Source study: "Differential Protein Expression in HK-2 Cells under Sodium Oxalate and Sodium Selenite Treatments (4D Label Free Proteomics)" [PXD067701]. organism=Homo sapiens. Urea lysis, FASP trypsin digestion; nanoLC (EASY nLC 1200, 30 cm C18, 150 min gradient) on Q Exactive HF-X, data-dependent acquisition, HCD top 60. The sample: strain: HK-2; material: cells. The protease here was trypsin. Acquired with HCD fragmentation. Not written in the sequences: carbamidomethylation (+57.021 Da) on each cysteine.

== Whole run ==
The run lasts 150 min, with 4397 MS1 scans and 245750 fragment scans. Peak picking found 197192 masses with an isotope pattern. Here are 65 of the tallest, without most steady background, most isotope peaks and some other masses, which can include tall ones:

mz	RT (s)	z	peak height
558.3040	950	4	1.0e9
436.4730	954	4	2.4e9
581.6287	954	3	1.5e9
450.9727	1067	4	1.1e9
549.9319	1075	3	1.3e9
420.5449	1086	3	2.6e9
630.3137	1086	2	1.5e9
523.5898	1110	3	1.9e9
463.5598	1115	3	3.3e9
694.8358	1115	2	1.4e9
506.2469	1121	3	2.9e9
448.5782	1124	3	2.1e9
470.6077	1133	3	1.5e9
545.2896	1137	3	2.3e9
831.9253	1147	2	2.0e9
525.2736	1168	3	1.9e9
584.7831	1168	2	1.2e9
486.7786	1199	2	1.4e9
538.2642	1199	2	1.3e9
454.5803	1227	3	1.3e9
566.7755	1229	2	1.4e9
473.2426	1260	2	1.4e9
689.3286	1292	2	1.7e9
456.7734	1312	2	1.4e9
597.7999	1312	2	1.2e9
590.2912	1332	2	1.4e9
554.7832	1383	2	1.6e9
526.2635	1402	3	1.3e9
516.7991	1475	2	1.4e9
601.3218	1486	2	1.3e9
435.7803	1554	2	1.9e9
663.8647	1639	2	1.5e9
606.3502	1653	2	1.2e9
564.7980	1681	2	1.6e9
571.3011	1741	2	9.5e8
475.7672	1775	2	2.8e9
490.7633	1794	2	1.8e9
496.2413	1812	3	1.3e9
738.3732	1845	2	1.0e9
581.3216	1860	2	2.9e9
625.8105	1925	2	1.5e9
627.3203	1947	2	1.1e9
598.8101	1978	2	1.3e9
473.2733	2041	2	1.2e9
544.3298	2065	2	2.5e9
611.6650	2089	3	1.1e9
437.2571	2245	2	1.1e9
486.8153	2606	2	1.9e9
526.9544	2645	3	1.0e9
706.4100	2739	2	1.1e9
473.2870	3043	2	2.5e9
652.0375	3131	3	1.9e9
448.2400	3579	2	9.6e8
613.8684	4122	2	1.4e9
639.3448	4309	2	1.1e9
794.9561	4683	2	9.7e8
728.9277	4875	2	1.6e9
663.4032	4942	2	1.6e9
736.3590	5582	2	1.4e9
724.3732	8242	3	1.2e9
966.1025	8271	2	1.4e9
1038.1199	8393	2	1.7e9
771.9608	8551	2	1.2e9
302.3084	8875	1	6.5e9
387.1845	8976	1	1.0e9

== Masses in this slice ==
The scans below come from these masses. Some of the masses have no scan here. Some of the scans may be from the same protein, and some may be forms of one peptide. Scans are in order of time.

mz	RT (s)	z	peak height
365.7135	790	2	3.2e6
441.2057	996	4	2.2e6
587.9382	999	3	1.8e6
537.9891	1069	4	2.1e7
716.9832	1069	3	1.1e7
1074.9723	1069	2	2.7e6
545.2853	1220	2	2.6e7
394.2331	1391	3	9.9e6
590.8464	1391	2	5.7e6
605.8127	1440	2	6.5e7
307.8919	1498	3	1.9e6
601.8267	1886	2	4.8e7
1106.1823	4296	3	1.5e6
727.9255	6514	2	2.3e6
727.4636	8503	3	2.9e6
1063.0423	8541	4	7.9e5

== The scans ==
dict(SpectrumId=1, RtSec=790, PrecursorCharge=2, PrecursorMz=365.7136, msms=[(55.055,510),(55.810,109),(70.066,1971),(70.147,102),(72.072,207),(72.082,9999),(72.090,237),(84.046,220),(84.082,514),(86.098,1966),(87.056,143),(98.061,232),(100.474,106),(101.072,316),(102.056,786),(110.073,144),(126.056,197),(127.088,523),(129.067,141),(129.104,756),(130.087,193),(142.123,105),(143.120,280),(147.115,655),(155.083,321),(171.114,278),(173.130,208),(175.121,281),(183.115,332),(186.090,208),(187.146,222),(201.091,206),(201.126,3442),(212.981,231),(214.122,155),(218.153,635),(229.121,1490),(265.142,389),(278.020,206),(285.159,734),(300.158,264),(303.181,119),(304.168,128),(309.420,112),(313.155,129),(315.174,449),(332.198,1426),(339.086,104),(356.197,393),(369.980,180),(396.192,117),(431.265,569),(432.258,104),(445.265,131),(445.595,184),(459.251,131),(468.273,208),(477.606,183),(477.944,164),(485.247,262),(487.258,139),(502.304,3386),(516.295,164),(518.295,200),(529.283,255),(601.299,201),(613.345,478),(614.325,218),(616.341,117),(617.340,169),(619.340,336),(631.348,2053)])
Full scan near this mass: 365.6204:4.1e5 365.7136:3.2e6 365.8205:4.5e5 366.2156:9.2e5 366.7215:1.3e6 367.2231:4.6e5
Match: VEAVNAK (very high)
Source protein: Myosin-3 (MYH3, P11055) (or a close relative)
Peaks accounted for:
72.082: imm V
84.046: imm E-H2O
84.082: imm K-NH3
87.056: imm N
102.056: imm E
129.104: y1-H2O
130.087: y1-NH3
143.120: internal AV-CO
147.115: y1
171.114: internal AV
186.090: internal NA
201.091: internal EA
201.126: a2
214.122: internal VN
218.153: y2
229.121: b2
285.159: internal AVN
300.158: b3
315.174: y3-NH3
332.198: y3
356.197: internal AVNA
431.265: y4
502.304: y5
613.345: y6-H2O
614.325: y6-NH3
631.348: y6

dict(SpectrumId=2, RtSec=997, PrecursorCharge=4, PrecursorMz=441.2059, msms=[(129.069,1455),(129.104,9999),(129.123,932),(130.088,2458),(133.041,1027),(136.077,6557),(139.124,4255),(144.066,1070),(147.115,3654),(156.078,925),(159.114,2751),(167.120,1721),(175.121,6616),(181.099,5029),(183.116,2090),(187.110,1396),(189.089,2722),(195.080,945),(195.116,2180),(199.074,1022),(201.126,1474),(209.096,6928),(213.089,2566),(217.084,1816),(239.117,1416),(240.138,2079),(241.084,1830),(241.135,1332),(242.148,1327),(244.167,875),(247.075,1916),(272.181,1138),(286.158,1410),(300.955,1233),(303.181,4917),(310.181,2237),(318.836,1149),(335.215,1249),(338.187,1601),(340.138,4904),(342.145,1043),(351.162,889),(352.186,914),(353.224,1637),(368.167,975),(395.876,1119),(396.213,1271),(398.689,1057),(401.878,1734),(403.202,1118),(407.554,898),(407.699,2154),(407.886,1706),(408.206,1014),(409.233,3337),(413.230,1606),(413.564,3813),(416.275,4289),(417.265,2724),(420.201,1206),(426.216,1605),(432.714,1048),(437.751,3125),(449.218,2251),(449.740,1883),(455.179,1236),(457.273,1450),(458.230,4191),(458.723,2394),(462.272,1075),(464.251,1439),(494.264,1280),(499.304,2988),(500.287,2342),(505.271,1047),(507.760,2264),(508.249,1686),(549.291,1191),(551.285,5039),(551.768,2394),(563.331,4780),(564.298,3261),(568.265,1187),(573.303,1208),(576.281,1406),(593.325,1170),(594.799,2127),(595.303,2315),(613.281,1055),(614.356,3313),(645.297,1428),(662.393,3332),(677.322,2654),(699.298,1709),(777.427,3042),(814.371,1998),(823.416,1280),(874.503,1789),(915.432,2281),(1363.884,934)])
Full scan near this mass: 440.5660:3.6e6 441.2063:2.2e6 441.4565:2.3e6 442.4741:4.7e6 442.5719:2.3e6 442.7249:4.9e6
Match: EPMDTSSVTHTEHYK (very high)
Source protein: Heterogeneous nuclear ribonucleoprotein R (HNRNPR, O43390)
Peaks accounted for:
129.104: y1-H2O
130.088: y1-NH3
136.077: imm Y
147.115: y1
209.096: b2-H2O
310.181: y2
340.138: b3-H2O
398.689: y6-H2O++
407.699: y6++
449.218: y7-H2O++
458.230: y7++
507.760: y8++
576.281: y4
594.799: y10++
595.303: y10++ isotope
645.297: y11++
677.322: y5
814.371: y6
915.432: y7

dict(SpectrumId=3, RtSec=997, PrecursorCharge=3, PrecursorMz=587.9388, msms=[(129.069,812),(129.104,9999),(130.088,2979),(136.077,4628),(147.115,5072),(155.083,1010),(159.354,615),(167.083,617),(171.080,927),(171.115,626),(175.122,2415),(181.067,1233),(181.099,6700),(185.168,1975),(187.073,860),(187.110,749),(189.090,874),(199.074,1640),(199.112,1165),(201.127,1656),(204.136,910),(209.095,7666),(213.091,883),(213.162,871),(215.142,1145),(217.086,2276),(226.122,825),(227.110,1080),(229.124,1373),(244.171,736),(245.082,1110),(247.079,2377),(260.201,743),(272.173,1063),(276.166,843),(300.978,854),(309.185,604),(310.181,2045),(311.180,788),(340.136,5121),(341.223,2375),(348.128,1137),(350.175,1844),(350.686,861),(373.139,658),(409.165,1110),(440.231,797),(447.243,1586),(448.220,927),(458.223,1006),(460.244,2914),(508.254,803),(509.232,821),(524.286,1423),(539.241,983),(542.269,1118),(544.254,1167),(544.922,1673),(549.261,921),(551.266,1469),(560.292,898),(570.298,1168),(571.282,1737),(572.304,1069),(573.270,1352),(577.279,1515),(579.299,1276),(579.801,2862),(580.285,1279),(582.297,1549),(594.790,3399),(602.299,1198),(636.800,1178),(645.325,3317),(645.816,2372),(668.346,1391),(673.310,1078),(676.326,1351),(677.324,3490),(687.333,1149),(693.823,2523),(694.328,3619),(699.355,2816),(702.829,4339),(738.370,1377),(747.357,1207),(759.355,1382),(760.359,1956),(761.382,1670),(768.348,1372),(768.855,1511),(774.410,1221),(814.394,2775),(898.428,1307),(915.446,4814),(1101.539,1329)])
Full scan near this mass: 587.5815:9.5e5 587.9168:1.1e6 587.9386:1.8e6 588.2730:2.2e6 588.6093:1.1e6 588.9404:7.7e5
The same neutral mass as scan 2, in a different charge state and at about the same time. Recurring here: that scan's y1, y2, y5, y7, y7++ and y10++.
Match: EPMDTSSVTHTEHYK (very high)
Source protein: Heterogeneous nuclear ribonucleoprotein R (HNRNPR, O43390)
Peaks accounted for:
129.104: y1-H2O
130.088: y1-NH3
136.077: imm Y
147.115: y1
199.112: a2
209.095: b2-H2O
310.181: y2
340.136: b3-H2O
348.128: internal MDT
447.243: y3
458.223: y7++
542.269: y9-H2O++
544.922: y14+++
551.266: y9++
594.790: y10++
636.800: y11-NH3++
645.325: y11++
677.324: y5
693.823: y12-H2O++
694.328: y12-NH3++
702.829: y12++
759.355: y13-H2O++
768.348: y13++
768.855: y13++ isotope
814.394: y6
898.428: y7-NH3
915.446: y7
1101.539: y9

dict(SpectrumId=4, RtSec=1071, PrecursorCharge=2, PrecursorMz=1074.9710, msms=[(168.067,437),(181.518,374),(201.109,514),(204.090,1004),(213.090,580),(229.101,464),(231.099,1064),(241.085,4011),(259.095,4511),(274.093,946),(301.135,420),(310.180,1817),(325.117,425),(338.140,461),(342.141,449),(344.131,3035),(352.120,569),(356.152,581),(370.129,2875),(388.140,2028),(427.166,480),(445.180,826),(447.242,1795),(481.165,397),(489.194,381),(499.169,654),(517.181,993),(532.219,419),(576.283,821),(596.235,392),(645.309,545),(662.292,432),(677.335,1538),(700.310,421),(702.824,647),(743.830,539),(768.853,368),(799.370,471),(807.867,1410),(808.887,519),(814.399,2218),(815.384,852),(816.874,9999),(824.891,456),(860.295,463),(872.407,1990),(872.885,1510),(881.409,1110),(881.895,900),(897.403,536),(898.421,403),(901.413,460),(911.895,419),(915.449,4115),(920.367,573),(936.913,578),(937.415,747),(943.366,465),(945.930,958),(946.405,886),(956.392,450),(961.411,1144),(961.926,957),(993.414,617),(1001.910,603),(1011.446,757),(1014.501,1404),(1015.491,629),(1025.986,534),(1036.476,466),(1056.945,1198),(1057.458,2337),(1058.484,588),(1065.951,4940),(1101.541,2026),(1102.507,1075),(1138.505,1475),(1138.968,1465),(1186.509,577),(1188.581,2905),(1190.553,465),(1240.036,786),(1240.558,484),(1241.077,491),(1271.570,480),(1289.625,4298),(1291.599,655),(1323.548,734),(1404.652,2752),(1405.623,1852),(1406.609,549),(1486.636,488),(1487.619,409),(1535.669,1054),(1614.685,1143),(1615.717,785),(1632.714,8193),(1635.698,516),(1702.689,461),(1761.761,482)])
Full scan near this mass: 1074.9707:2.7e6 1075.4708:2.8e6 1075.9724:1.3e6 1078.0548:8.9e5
Relative to scan 3, this peptide measures about 387.13 Da heavier. Shared peaks include that scan's y2, y3, y5, y6, y7, y9, y11++ and y12++.
Match: EEEEPMDTSSVTHTEHYK (very high)
Source protein: Heterogeneous nuclear ribonucleoprotein R (HNRNPR, O43390)
Peaks accounted for:
201.109: internal PM-CO
229.101: internal PM
231.099: a2
241.085: b2-H2O
259.095: b2
310.180: y2
344.131: internal PMD
370.129: b3-H2O
388.140: b3
445.180: internal PMDT
447.242: y3
499.169: b4-H2O
517.181: b4
576.283: y4
596.235: b5-H2O
645.309: y11++
677.335: y5
702.824: y12++
807.867: y14-H2O++
814.399: y6
816.874: y14++
860.295: b7
872.407: y15-H2O++
872.885: y15-NH3++
881.409: y15++
898.421: y7-NH3
915.449: y7
920.367: b16++
936.913: y16-H2O++
937.415: y16-NH3++
945.930: y16++
1001.910: b17++
1014.501: y8
1065.951: precursor-H2O++
1101.541: y9
1188.581: y10
1289.625: y11
1404.652: y12
1535.669: y13
1615.717: y14-NH3
1632.714: y14
1702.689: b15
1761.761: y15

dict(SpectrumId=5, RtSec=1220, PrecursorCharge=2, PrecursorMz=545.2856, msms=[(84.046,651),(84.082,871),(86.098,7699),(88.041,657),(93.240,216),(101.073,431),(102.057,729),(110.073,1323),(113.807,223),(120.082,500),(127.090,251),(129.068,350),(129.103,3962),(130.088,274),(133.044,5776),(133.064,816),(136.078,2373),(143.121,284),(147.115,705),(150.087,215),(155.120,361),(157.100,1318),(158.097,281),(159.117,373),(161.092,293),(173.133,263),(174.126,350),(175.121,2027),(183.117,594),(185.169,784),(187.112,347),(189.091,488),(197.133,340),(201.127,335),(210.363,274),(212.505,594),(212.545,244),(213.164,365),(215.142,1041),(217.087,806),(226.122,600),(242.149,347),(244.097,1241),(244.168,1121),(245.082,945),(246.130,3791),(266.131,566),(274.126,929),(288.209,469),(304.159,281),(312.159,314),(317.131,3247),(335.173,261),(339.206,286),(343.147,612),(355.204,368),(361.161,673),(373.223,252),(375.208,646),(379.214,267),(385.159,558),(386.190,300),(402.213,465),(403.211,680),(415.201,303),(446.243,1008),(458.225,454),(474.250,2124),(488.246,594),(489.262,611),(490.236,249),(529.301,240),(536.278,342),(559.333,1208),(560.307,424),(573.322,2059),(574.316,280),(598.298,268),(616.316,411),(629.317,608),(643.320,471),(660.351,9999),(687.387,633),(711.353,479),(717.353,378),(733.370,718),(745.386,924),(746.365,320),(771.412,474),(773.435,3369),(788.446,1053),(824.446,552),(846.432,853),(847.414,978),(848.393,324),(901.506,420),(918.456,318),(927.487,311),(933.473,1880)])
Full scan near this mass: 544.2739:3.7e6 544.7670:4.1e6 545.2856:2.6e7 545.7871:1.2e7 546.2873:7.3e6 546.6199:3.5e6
Match: GVCISVANNR (very high)
Source protein: Heterogeneous nuclear ribonucleoprotein R (HNRNPR, O43390) (or a close relative)
Peaks accounted for:
86.098: imm L/I
129.103: a2
133.044: imm C(cam)
157.100: b2
158.097: y1-NH3
159.117: internal SV-CO
173.133: internal IS-CO
175.121: y1
183.117: internal IS-H2O
187.112: internal SV
201.127: internal IS
246.130: internal CI-CO
274.126: internal CI
317.131: b3
343.147: internal CIS-H2O
361.161: internal CIS
386.190: y3-NH3
403.211: y3
458.225: y8-H2O++
474.250: y4
536.278: precursor-H2O++
573.322: y5
598.298: b6-H2O
616.316: b6
643.320: y6-NH3
660.351: y6
773.435: y7
933.473: y8

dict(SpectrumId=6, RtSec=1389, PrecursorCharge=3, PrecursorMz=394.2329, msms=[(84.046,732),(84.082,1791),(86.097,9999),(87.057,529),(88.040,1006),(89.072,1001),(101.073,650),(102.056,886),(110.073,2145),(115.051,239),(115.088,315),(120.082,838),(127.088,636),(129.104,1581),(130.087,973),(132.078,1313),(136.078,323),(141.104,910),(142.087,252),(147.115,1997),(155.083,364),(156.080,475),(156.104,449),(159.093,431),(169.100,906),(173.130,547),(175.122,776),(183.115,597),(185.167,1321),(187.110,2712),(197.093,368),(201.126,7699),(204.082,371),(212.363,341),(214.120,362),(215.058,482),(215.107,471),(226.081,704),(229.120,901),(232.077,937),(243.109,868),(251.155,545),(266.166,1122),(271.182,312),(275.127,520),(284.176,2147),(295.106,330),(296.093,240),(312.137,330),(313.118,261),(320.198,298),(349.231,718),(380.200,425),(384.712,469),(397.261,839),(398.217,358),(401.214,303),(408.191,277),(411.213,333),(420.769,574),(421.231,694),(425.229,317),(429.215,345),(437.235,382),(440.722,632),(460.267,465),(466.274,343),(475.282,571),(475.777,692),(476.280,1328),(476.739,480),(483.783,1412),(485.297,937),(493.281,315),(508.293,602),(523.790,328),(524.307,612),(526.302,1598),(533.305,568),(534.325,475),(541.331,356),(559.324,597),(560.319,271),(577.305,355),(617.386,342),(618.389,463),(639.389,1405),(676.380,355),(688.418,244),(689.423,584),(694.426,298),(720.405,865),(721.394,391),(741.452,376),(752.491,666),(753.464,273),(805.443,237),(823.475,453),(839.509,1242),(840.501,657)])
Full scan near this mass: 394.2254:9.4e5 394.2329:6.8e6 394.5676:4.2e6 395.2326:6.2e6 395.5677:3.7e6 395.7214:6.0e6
Match: VNQSLLELHK (very high)
Source protein: Ferritin heavy chain (FTH1, P02794)
Peaks accounted for:
84.046: imm E-H2O
84.082: imm K-NH3
86.097: imm L/I
87.057: imm N
101.073: imm Q
102.056: imm E
110.073: imm H
129.104: y1-H2O
130.087: y1-NH3
147.115: y1
197.093: b2-NH3
214.120: b2
266.166: y2-H2O
284.176: y2
320.198: y5++
380.200: internal ELH
397.261: y3
429.215: b4
475.282: y8-H2O++
475.777: y8-NH3++
493.281: internal LELH
508.293: y4-H2O
526.302: y4
639.389: y5
839.509: y7

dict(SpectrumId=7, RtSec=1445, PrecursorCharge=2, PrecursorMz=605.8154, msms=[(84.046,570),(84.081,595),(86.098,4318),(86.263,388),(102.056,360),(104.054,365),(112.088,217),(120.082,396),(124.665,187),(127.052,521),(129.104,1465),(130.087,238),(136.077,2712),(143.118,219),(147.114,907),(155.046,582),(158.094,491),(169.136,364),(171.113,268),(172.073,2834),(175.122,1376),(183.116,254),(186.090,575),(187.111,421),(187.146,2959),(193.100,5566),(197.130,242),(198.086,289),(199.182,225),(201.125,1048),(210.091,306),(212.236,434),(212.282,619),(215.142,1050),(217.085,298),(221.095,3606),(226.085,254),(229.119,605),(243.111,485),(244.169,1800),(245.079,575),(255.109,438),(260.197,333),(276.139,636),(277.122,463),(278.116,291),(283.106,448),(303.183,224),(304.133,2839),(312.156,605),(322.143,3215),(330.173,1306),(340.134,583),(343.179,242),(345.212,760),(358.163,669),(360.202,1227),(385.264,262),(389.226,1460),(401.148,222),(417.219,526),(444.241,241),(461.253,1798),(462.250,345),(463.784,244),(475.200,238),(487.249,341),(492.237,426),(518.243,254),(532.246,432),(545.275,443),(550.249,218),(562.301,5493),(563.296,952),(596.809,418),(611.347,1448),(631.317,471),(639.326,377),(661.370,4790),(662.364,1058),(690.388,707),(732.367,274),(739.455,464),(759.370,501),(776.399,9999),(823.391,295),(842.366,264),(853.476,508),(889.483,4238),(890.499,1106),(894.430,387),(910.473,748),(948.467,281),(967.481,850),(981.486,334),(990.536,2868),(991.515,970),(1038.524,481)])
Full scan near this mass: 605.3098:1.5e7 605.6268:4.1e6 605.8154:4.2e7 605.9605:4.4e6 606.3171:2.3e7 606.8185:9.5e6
Match: GYTLDVTTGQR (very high)
Source protein: Heterogeneous nuclear ribonucleoprotein R (HNRNPR, O43390) (or a close relative)
Peaks accounted for:
84.046: imm Q-NH3
86.098: imm L/I
112.088: imm R-NH3
136.077: imm Y
158.094: y1-NH3
175.122: y1
183.116: internal VT-H2O
186.090: internal GQ
187.146: internal TL-CO
193.100: a2
197.130: internal TL-H2O
201.125: internal VT
215.142: internal TL
221.095: b2
229.119: internal LD
303.183: y2
304.133: b3-H2O
322.143: b3
343.179: y3-NH3
360.202: y3
417.219: b4-H2O
461.253: y4
487.249: y9-NH3++
532.246: b5-H2O
545.275: y5-NH3
550.249: b5
562.301: y5
596.809: precursor-H2O++
631.317: b6-H2O
661.370: y6
732.367: b7-H2O
759.370: y7-NH3
776.399: y7
889.483: y8
990.536: y9

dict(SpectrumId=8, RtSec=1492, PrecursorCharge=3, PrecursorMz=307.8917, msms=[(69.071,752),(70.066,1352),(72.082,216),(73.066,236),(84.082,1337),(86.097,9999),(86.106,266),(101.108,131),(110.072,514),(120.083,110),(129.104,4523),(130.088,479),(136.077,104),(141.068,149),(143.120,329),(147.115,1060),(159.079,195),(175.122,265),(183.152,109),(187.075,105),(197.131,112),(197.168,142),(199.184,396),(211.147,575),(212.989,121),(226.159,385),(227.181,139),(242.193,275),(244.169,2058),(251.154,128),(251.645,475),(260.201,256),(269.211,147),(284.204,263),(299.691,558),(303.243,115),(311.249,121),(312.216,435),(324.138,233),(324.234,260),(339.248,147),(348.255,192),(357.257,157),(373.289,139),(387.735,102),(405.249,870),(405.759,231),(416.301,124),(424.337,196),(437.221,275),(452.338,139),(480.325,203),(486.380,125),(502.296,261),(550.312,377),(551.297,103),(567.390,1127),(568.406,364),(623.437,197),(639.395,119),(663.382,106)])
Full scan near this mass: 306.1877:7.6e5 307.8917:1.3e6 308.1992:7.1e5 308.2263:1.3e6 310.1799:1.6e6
Match: unassigned

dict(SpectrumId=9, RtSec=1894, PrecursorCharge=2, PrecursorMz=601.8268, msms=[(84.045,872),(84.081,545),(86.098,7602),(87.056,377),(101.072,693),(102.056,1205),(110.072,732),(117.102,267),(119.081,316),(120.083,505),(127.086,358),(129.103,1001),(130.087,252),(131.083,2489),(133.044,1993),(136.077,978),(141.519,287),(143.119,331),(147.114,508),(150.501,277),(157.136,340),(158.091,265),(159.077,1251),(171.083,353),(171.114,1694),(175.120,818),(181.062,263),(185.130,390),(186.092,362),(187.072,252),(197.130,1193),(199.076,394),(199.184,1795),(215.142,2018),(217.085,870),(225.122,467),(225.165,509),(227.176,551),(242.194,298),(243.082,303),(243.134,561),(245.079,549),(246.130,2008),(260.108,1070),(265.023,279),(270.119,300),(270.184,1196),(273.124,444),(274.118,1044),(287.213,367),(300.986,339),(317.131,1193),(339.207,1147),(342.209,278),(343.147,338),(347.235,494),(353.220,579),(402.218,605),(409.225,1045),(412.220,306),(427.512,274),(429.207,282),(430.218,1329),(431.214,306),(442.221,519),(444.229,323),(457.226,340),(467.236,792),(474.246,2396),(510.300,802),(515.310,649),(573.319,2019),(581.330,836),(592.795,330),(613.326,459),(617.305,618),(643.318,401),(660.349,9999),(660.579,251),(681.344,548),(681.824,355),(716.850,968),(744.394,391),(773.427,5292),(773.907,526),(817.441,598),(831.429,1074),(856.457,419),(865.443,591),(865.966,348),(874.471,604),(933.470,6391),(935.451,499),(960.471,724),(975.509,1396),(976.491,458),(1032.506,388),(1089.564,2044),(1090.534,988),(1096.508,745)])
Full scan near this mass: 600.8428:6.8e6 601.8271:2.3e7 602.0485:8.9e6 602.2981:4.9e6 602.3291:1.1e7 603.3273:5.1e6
Match: IGVCISVANNR (low) or LGVCISVANNR (low)
The sequence fits with Ile and with Leu.
Source protein: Heterogeneous nuclear ribonucleoprotein R (HNRNPR, O43390) (or a close relative)
Fragments explained for the first candidate:
86.098: imm L/I
87.056: imm N
133.044: imm C(cam)
143.119: a2
158.091: y1-NH3
171.114: b2
175.120: y1
260.108: internal VC
270.184: b3
317.131: internal GVC
402.218: a4
430.218: b4
457.226: y4-NH3
467.236: y8++
474.246: y4
573.319: y5
643.318: y6-NH3
660.349: y6
773.427: y7
933.470: y8
1089.564: y10

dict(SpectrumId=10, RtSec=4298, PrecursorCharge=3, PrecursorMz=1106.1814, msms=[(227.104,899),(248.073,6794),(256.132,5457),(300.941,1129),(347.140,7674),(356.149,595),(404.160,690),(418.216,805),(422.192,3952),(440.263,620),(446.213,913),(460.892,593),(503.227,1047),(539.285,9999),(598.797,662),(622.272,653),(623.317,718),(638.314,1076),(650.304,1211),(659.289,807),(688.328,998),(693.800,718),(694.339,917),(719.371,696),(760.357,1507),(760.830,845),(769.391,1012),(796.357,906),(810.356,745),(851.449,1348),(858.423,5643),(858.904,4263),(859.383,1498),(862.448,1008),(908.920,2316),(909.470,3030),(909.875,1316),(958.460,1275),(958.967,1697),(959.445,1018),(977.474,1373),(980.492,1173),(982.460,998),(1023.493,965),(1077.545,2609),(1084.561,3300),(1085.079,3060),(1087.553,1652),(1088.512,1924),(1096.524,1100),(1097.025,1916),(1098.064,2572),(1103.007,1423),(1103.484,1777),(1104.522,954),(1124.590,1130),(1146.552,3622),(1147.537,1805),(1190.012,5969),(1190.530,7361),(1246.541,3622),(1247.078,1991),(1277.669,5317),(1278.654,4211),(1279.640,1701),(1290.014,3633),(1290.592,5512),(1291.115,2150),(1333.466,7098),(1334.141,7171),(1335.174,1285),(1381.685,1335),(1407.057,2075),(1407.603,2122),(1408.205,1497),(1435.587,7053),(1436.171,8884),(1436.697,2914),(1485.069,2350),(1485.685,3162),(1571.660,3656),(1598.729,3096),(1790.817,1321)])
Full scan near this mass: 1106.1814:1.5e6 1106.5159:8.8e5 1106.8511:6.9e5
Match: no peptide assigned

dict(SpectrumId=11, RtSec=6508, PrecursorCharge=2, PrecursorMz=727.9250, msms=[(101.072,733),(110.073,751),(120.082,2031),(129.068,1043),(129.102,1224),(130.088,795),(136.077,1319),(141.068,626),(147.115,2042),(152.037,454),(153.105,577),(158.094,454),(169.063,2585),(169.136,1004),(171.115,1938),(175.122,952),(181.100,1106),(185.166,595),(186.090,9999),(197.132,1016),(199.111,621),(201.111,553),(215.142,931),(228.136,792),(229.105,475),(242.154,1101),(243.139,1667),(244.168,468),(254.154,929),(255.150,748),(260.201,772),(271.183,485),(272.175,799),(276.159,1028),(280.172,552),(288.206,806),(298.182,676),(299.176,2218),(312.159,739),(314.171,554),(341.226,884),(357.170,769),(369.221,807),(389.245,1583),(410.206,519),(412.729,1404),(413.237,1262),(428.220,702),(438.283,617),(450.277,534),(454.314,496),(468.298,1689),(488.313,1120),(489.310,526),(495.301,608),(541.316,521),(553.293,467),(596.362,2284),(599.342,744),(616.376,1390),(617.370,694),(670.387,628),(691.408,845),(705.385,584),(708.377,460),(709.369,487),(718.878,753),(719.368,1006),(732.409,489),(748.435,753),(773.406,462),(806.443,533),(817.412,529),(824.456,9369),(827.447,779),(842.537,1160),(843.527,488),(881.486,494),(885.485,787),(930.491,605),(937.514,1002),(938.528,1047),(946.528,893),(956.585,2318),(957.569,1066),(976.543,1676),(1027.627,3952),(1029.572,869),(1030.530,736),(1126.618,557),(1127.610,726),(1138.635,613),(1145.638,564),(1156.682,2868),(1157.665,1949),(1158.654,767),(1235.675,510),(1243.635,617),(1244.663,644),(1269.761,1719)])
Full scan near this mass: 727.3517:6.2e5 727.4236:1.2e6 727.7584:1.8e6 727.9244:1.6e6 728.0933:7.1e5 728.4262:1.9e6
Match: GQLEANLLQVLEK (very high)
Source protein: Keratin, type II cytoskeletal 80 (KRT80, Q6KB66) (or a close relative), a common contaminant
Peaks accounted for:
101.072: imm Q
129.102: y1-H2O
130.088: y1-NH3
147.115: y1
158.094: a2
169.063: b2-NH3
186.090: b2
271.183: a3
276.159: y2
299.176: b3
341.226: internal NLL
389.245: y3
410.206: b4-H2O
428.220: b4
488.313: y4
599.342: y5-NH3
616.376: y5
708.377: b7-H2O
709.369: b7-NH3
842.537: y7
956.585: y8
1027.627: y9
1156.682: y10
1269.761: y11

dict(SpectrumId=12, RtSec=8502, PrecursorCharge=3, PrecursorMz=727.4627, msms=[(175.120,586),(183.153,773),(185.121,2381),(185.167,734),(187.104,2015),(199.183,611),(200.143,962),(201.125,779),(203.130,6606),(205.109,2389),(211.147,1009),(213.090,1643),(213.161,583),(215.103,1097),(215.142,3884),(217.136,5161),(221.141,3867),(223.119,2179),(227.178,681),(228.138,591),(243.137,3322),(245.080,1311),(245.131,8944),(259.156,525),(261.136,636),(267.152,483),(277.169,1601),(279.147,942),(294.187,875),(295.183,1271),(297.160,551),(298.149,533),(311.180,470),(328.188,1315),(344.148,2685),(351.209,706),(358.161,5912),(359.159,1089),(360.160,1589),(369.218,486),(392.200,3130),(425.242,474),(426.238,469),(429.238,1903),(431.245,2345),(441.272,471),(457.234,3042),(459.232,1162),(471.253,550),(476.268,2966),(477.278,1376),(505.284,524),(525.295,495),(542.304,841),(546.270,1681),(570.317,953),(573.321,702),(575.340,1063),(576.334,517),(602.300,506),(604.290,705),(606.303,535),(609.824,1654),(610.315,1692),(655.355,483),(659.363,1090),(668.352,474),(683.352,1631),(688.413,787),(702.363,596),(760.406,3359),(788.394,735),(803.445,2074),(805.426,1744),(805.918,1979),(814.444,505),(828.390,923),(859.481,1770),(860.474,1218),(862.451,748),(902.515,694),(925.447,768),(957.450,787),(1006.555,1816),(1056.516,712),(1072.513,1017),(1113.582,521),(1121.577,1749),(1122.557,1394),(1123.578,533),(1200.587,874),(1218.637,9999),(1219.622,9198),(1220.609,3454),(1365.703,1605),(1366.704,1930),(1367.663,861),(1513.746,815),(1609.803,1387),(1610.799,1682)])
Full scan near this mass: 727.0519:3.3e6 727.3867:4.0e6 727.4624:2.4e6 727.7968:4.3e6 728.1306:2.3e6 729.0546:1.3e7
Match: LPLPSFLLLPFQRITRLR (low)
Source protein: Rho guanine nucleotide exchange factor 15 (ARHGEF15, O94989), if the peptide is right
Peaks accounted for:
175.120: y1
183.153: a2
211.147: b2
Apparently also in the isolation window: IEDVLPFFPDFVTIDHFK, charge 3, m/z 727.05; its peaks: b3 358.161, y4 546.270, b5 570.317, y13 1609.803

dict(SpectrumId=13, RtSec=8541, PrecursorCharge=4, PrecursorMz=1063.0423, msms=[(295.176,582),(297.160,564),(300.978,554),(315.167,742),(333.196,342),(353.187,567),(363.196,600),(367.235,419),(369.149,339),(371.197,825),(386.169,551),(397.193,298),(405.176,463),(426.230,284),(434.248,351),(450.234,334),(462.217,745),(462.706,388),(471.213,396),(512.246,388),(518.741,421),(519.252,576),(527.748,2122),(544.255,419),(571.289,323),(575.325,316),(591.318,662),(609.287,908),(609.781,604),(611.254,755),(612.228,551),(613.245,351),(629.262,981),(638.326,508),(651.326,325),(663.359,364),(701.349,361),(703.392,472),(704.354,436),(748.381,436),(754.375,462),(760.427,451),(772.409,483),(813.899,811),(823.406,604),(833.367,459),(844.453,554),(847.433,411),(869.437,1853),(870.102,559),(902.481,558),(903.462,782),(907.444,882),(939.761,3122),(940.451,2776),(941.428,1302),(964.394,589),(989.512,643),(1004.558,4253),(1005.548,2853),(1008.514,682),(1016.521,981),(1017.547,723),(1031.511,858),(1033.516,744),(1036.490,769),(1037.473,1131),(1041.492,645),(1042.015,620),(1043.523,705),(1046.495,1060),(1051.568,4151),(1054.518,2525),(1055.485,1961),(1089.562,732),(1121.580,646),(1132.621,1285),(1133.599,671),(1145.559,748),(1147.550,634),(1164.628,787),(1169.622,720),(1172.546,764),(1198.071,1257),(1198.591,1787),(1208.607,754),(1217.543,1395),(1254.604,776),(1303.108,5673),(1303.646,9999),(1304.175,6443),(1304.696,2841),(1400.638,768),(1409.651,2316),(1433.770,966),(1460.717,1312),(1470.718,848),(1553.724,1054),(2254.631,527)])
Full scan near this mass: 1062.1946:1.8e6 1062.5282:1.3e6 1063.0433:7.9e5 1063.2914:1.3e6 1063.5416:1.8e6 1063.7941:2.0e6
Match: QQEQDPTNLYISNLPLSMDEQELEGMLKPFGQVISTR (high)
Source protein: RNA-binding motif, single-stranded-interacting protein 2 (RBMS2, Q15434)
Peaks accounted for:
363.196: y3
386.169: b3
611.254: b5-H2O
612.228: b5-NH3
629.262: b5
703.392: y6
760.427: y7
1004.558: y9
1031.511: y18++
1037.473: b9-NH3
1132.621: y10
1145.559: y20-H2O++
1198.071: y21++
1217.543: b10
1254.604: y22++
1400.638: b12-NH3
1433.770: y13

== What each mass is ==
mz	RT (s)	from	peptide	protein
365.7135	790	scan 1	VEAVNAK	MYH3 (or a close relative)
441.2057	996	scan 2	EPMDTSSVTHTEHYK	HNRNPR
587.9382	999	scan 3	EPMDTSSVTHTEHYK	HNRNPR
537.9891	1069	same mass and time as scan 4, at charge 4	EEEEPMDTSSVTHTEHYK	HNRNPR
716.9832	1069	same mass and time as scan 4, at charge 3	EEEEPMDTSSVTHTEHYK	HNRNPR
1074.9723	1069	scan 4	EEEEPMDTSSVTHTEHYK	HNRNPR
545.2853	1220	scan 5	GVCISVANNR	HNRNPR (or a close relative)
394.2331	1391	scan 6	VNQSLLELHK	FTH1
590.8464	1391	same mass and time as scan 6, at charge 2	VNQSLLELHK	FTH1
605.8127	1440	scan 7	GYTLDVTTGQR	HNRNPR (or a close relative)
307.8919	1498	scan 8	no label	-
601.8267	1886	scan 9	IGVCISVANNR (I or L uncertain)	HNRNPR (or a close relative)
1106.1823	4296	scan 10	no label	-
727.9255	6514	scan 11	GQLEANLLQVLEK	KRT80 (or a close relative), a contaminant
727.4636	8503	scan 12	LPLPSFLLLPFQRITRLR (uncertain)	ARHGEF15, if the peptide is right
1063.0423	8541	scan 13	QQEQDPTNLYISNLPLSMDEQELEGMLKPFGQVISTR	RBMS2

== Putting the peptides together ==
- Scans 2, 3, 4, 5, 7 and 9: 5 peptides of Heterogeneous nuclear ribonucleoprotein R (HNRNPR, O43390). These scans cover residues 14-31, 135-145 and 237-247 of its 633 residues. 3 of the peptides could also come from a close relative.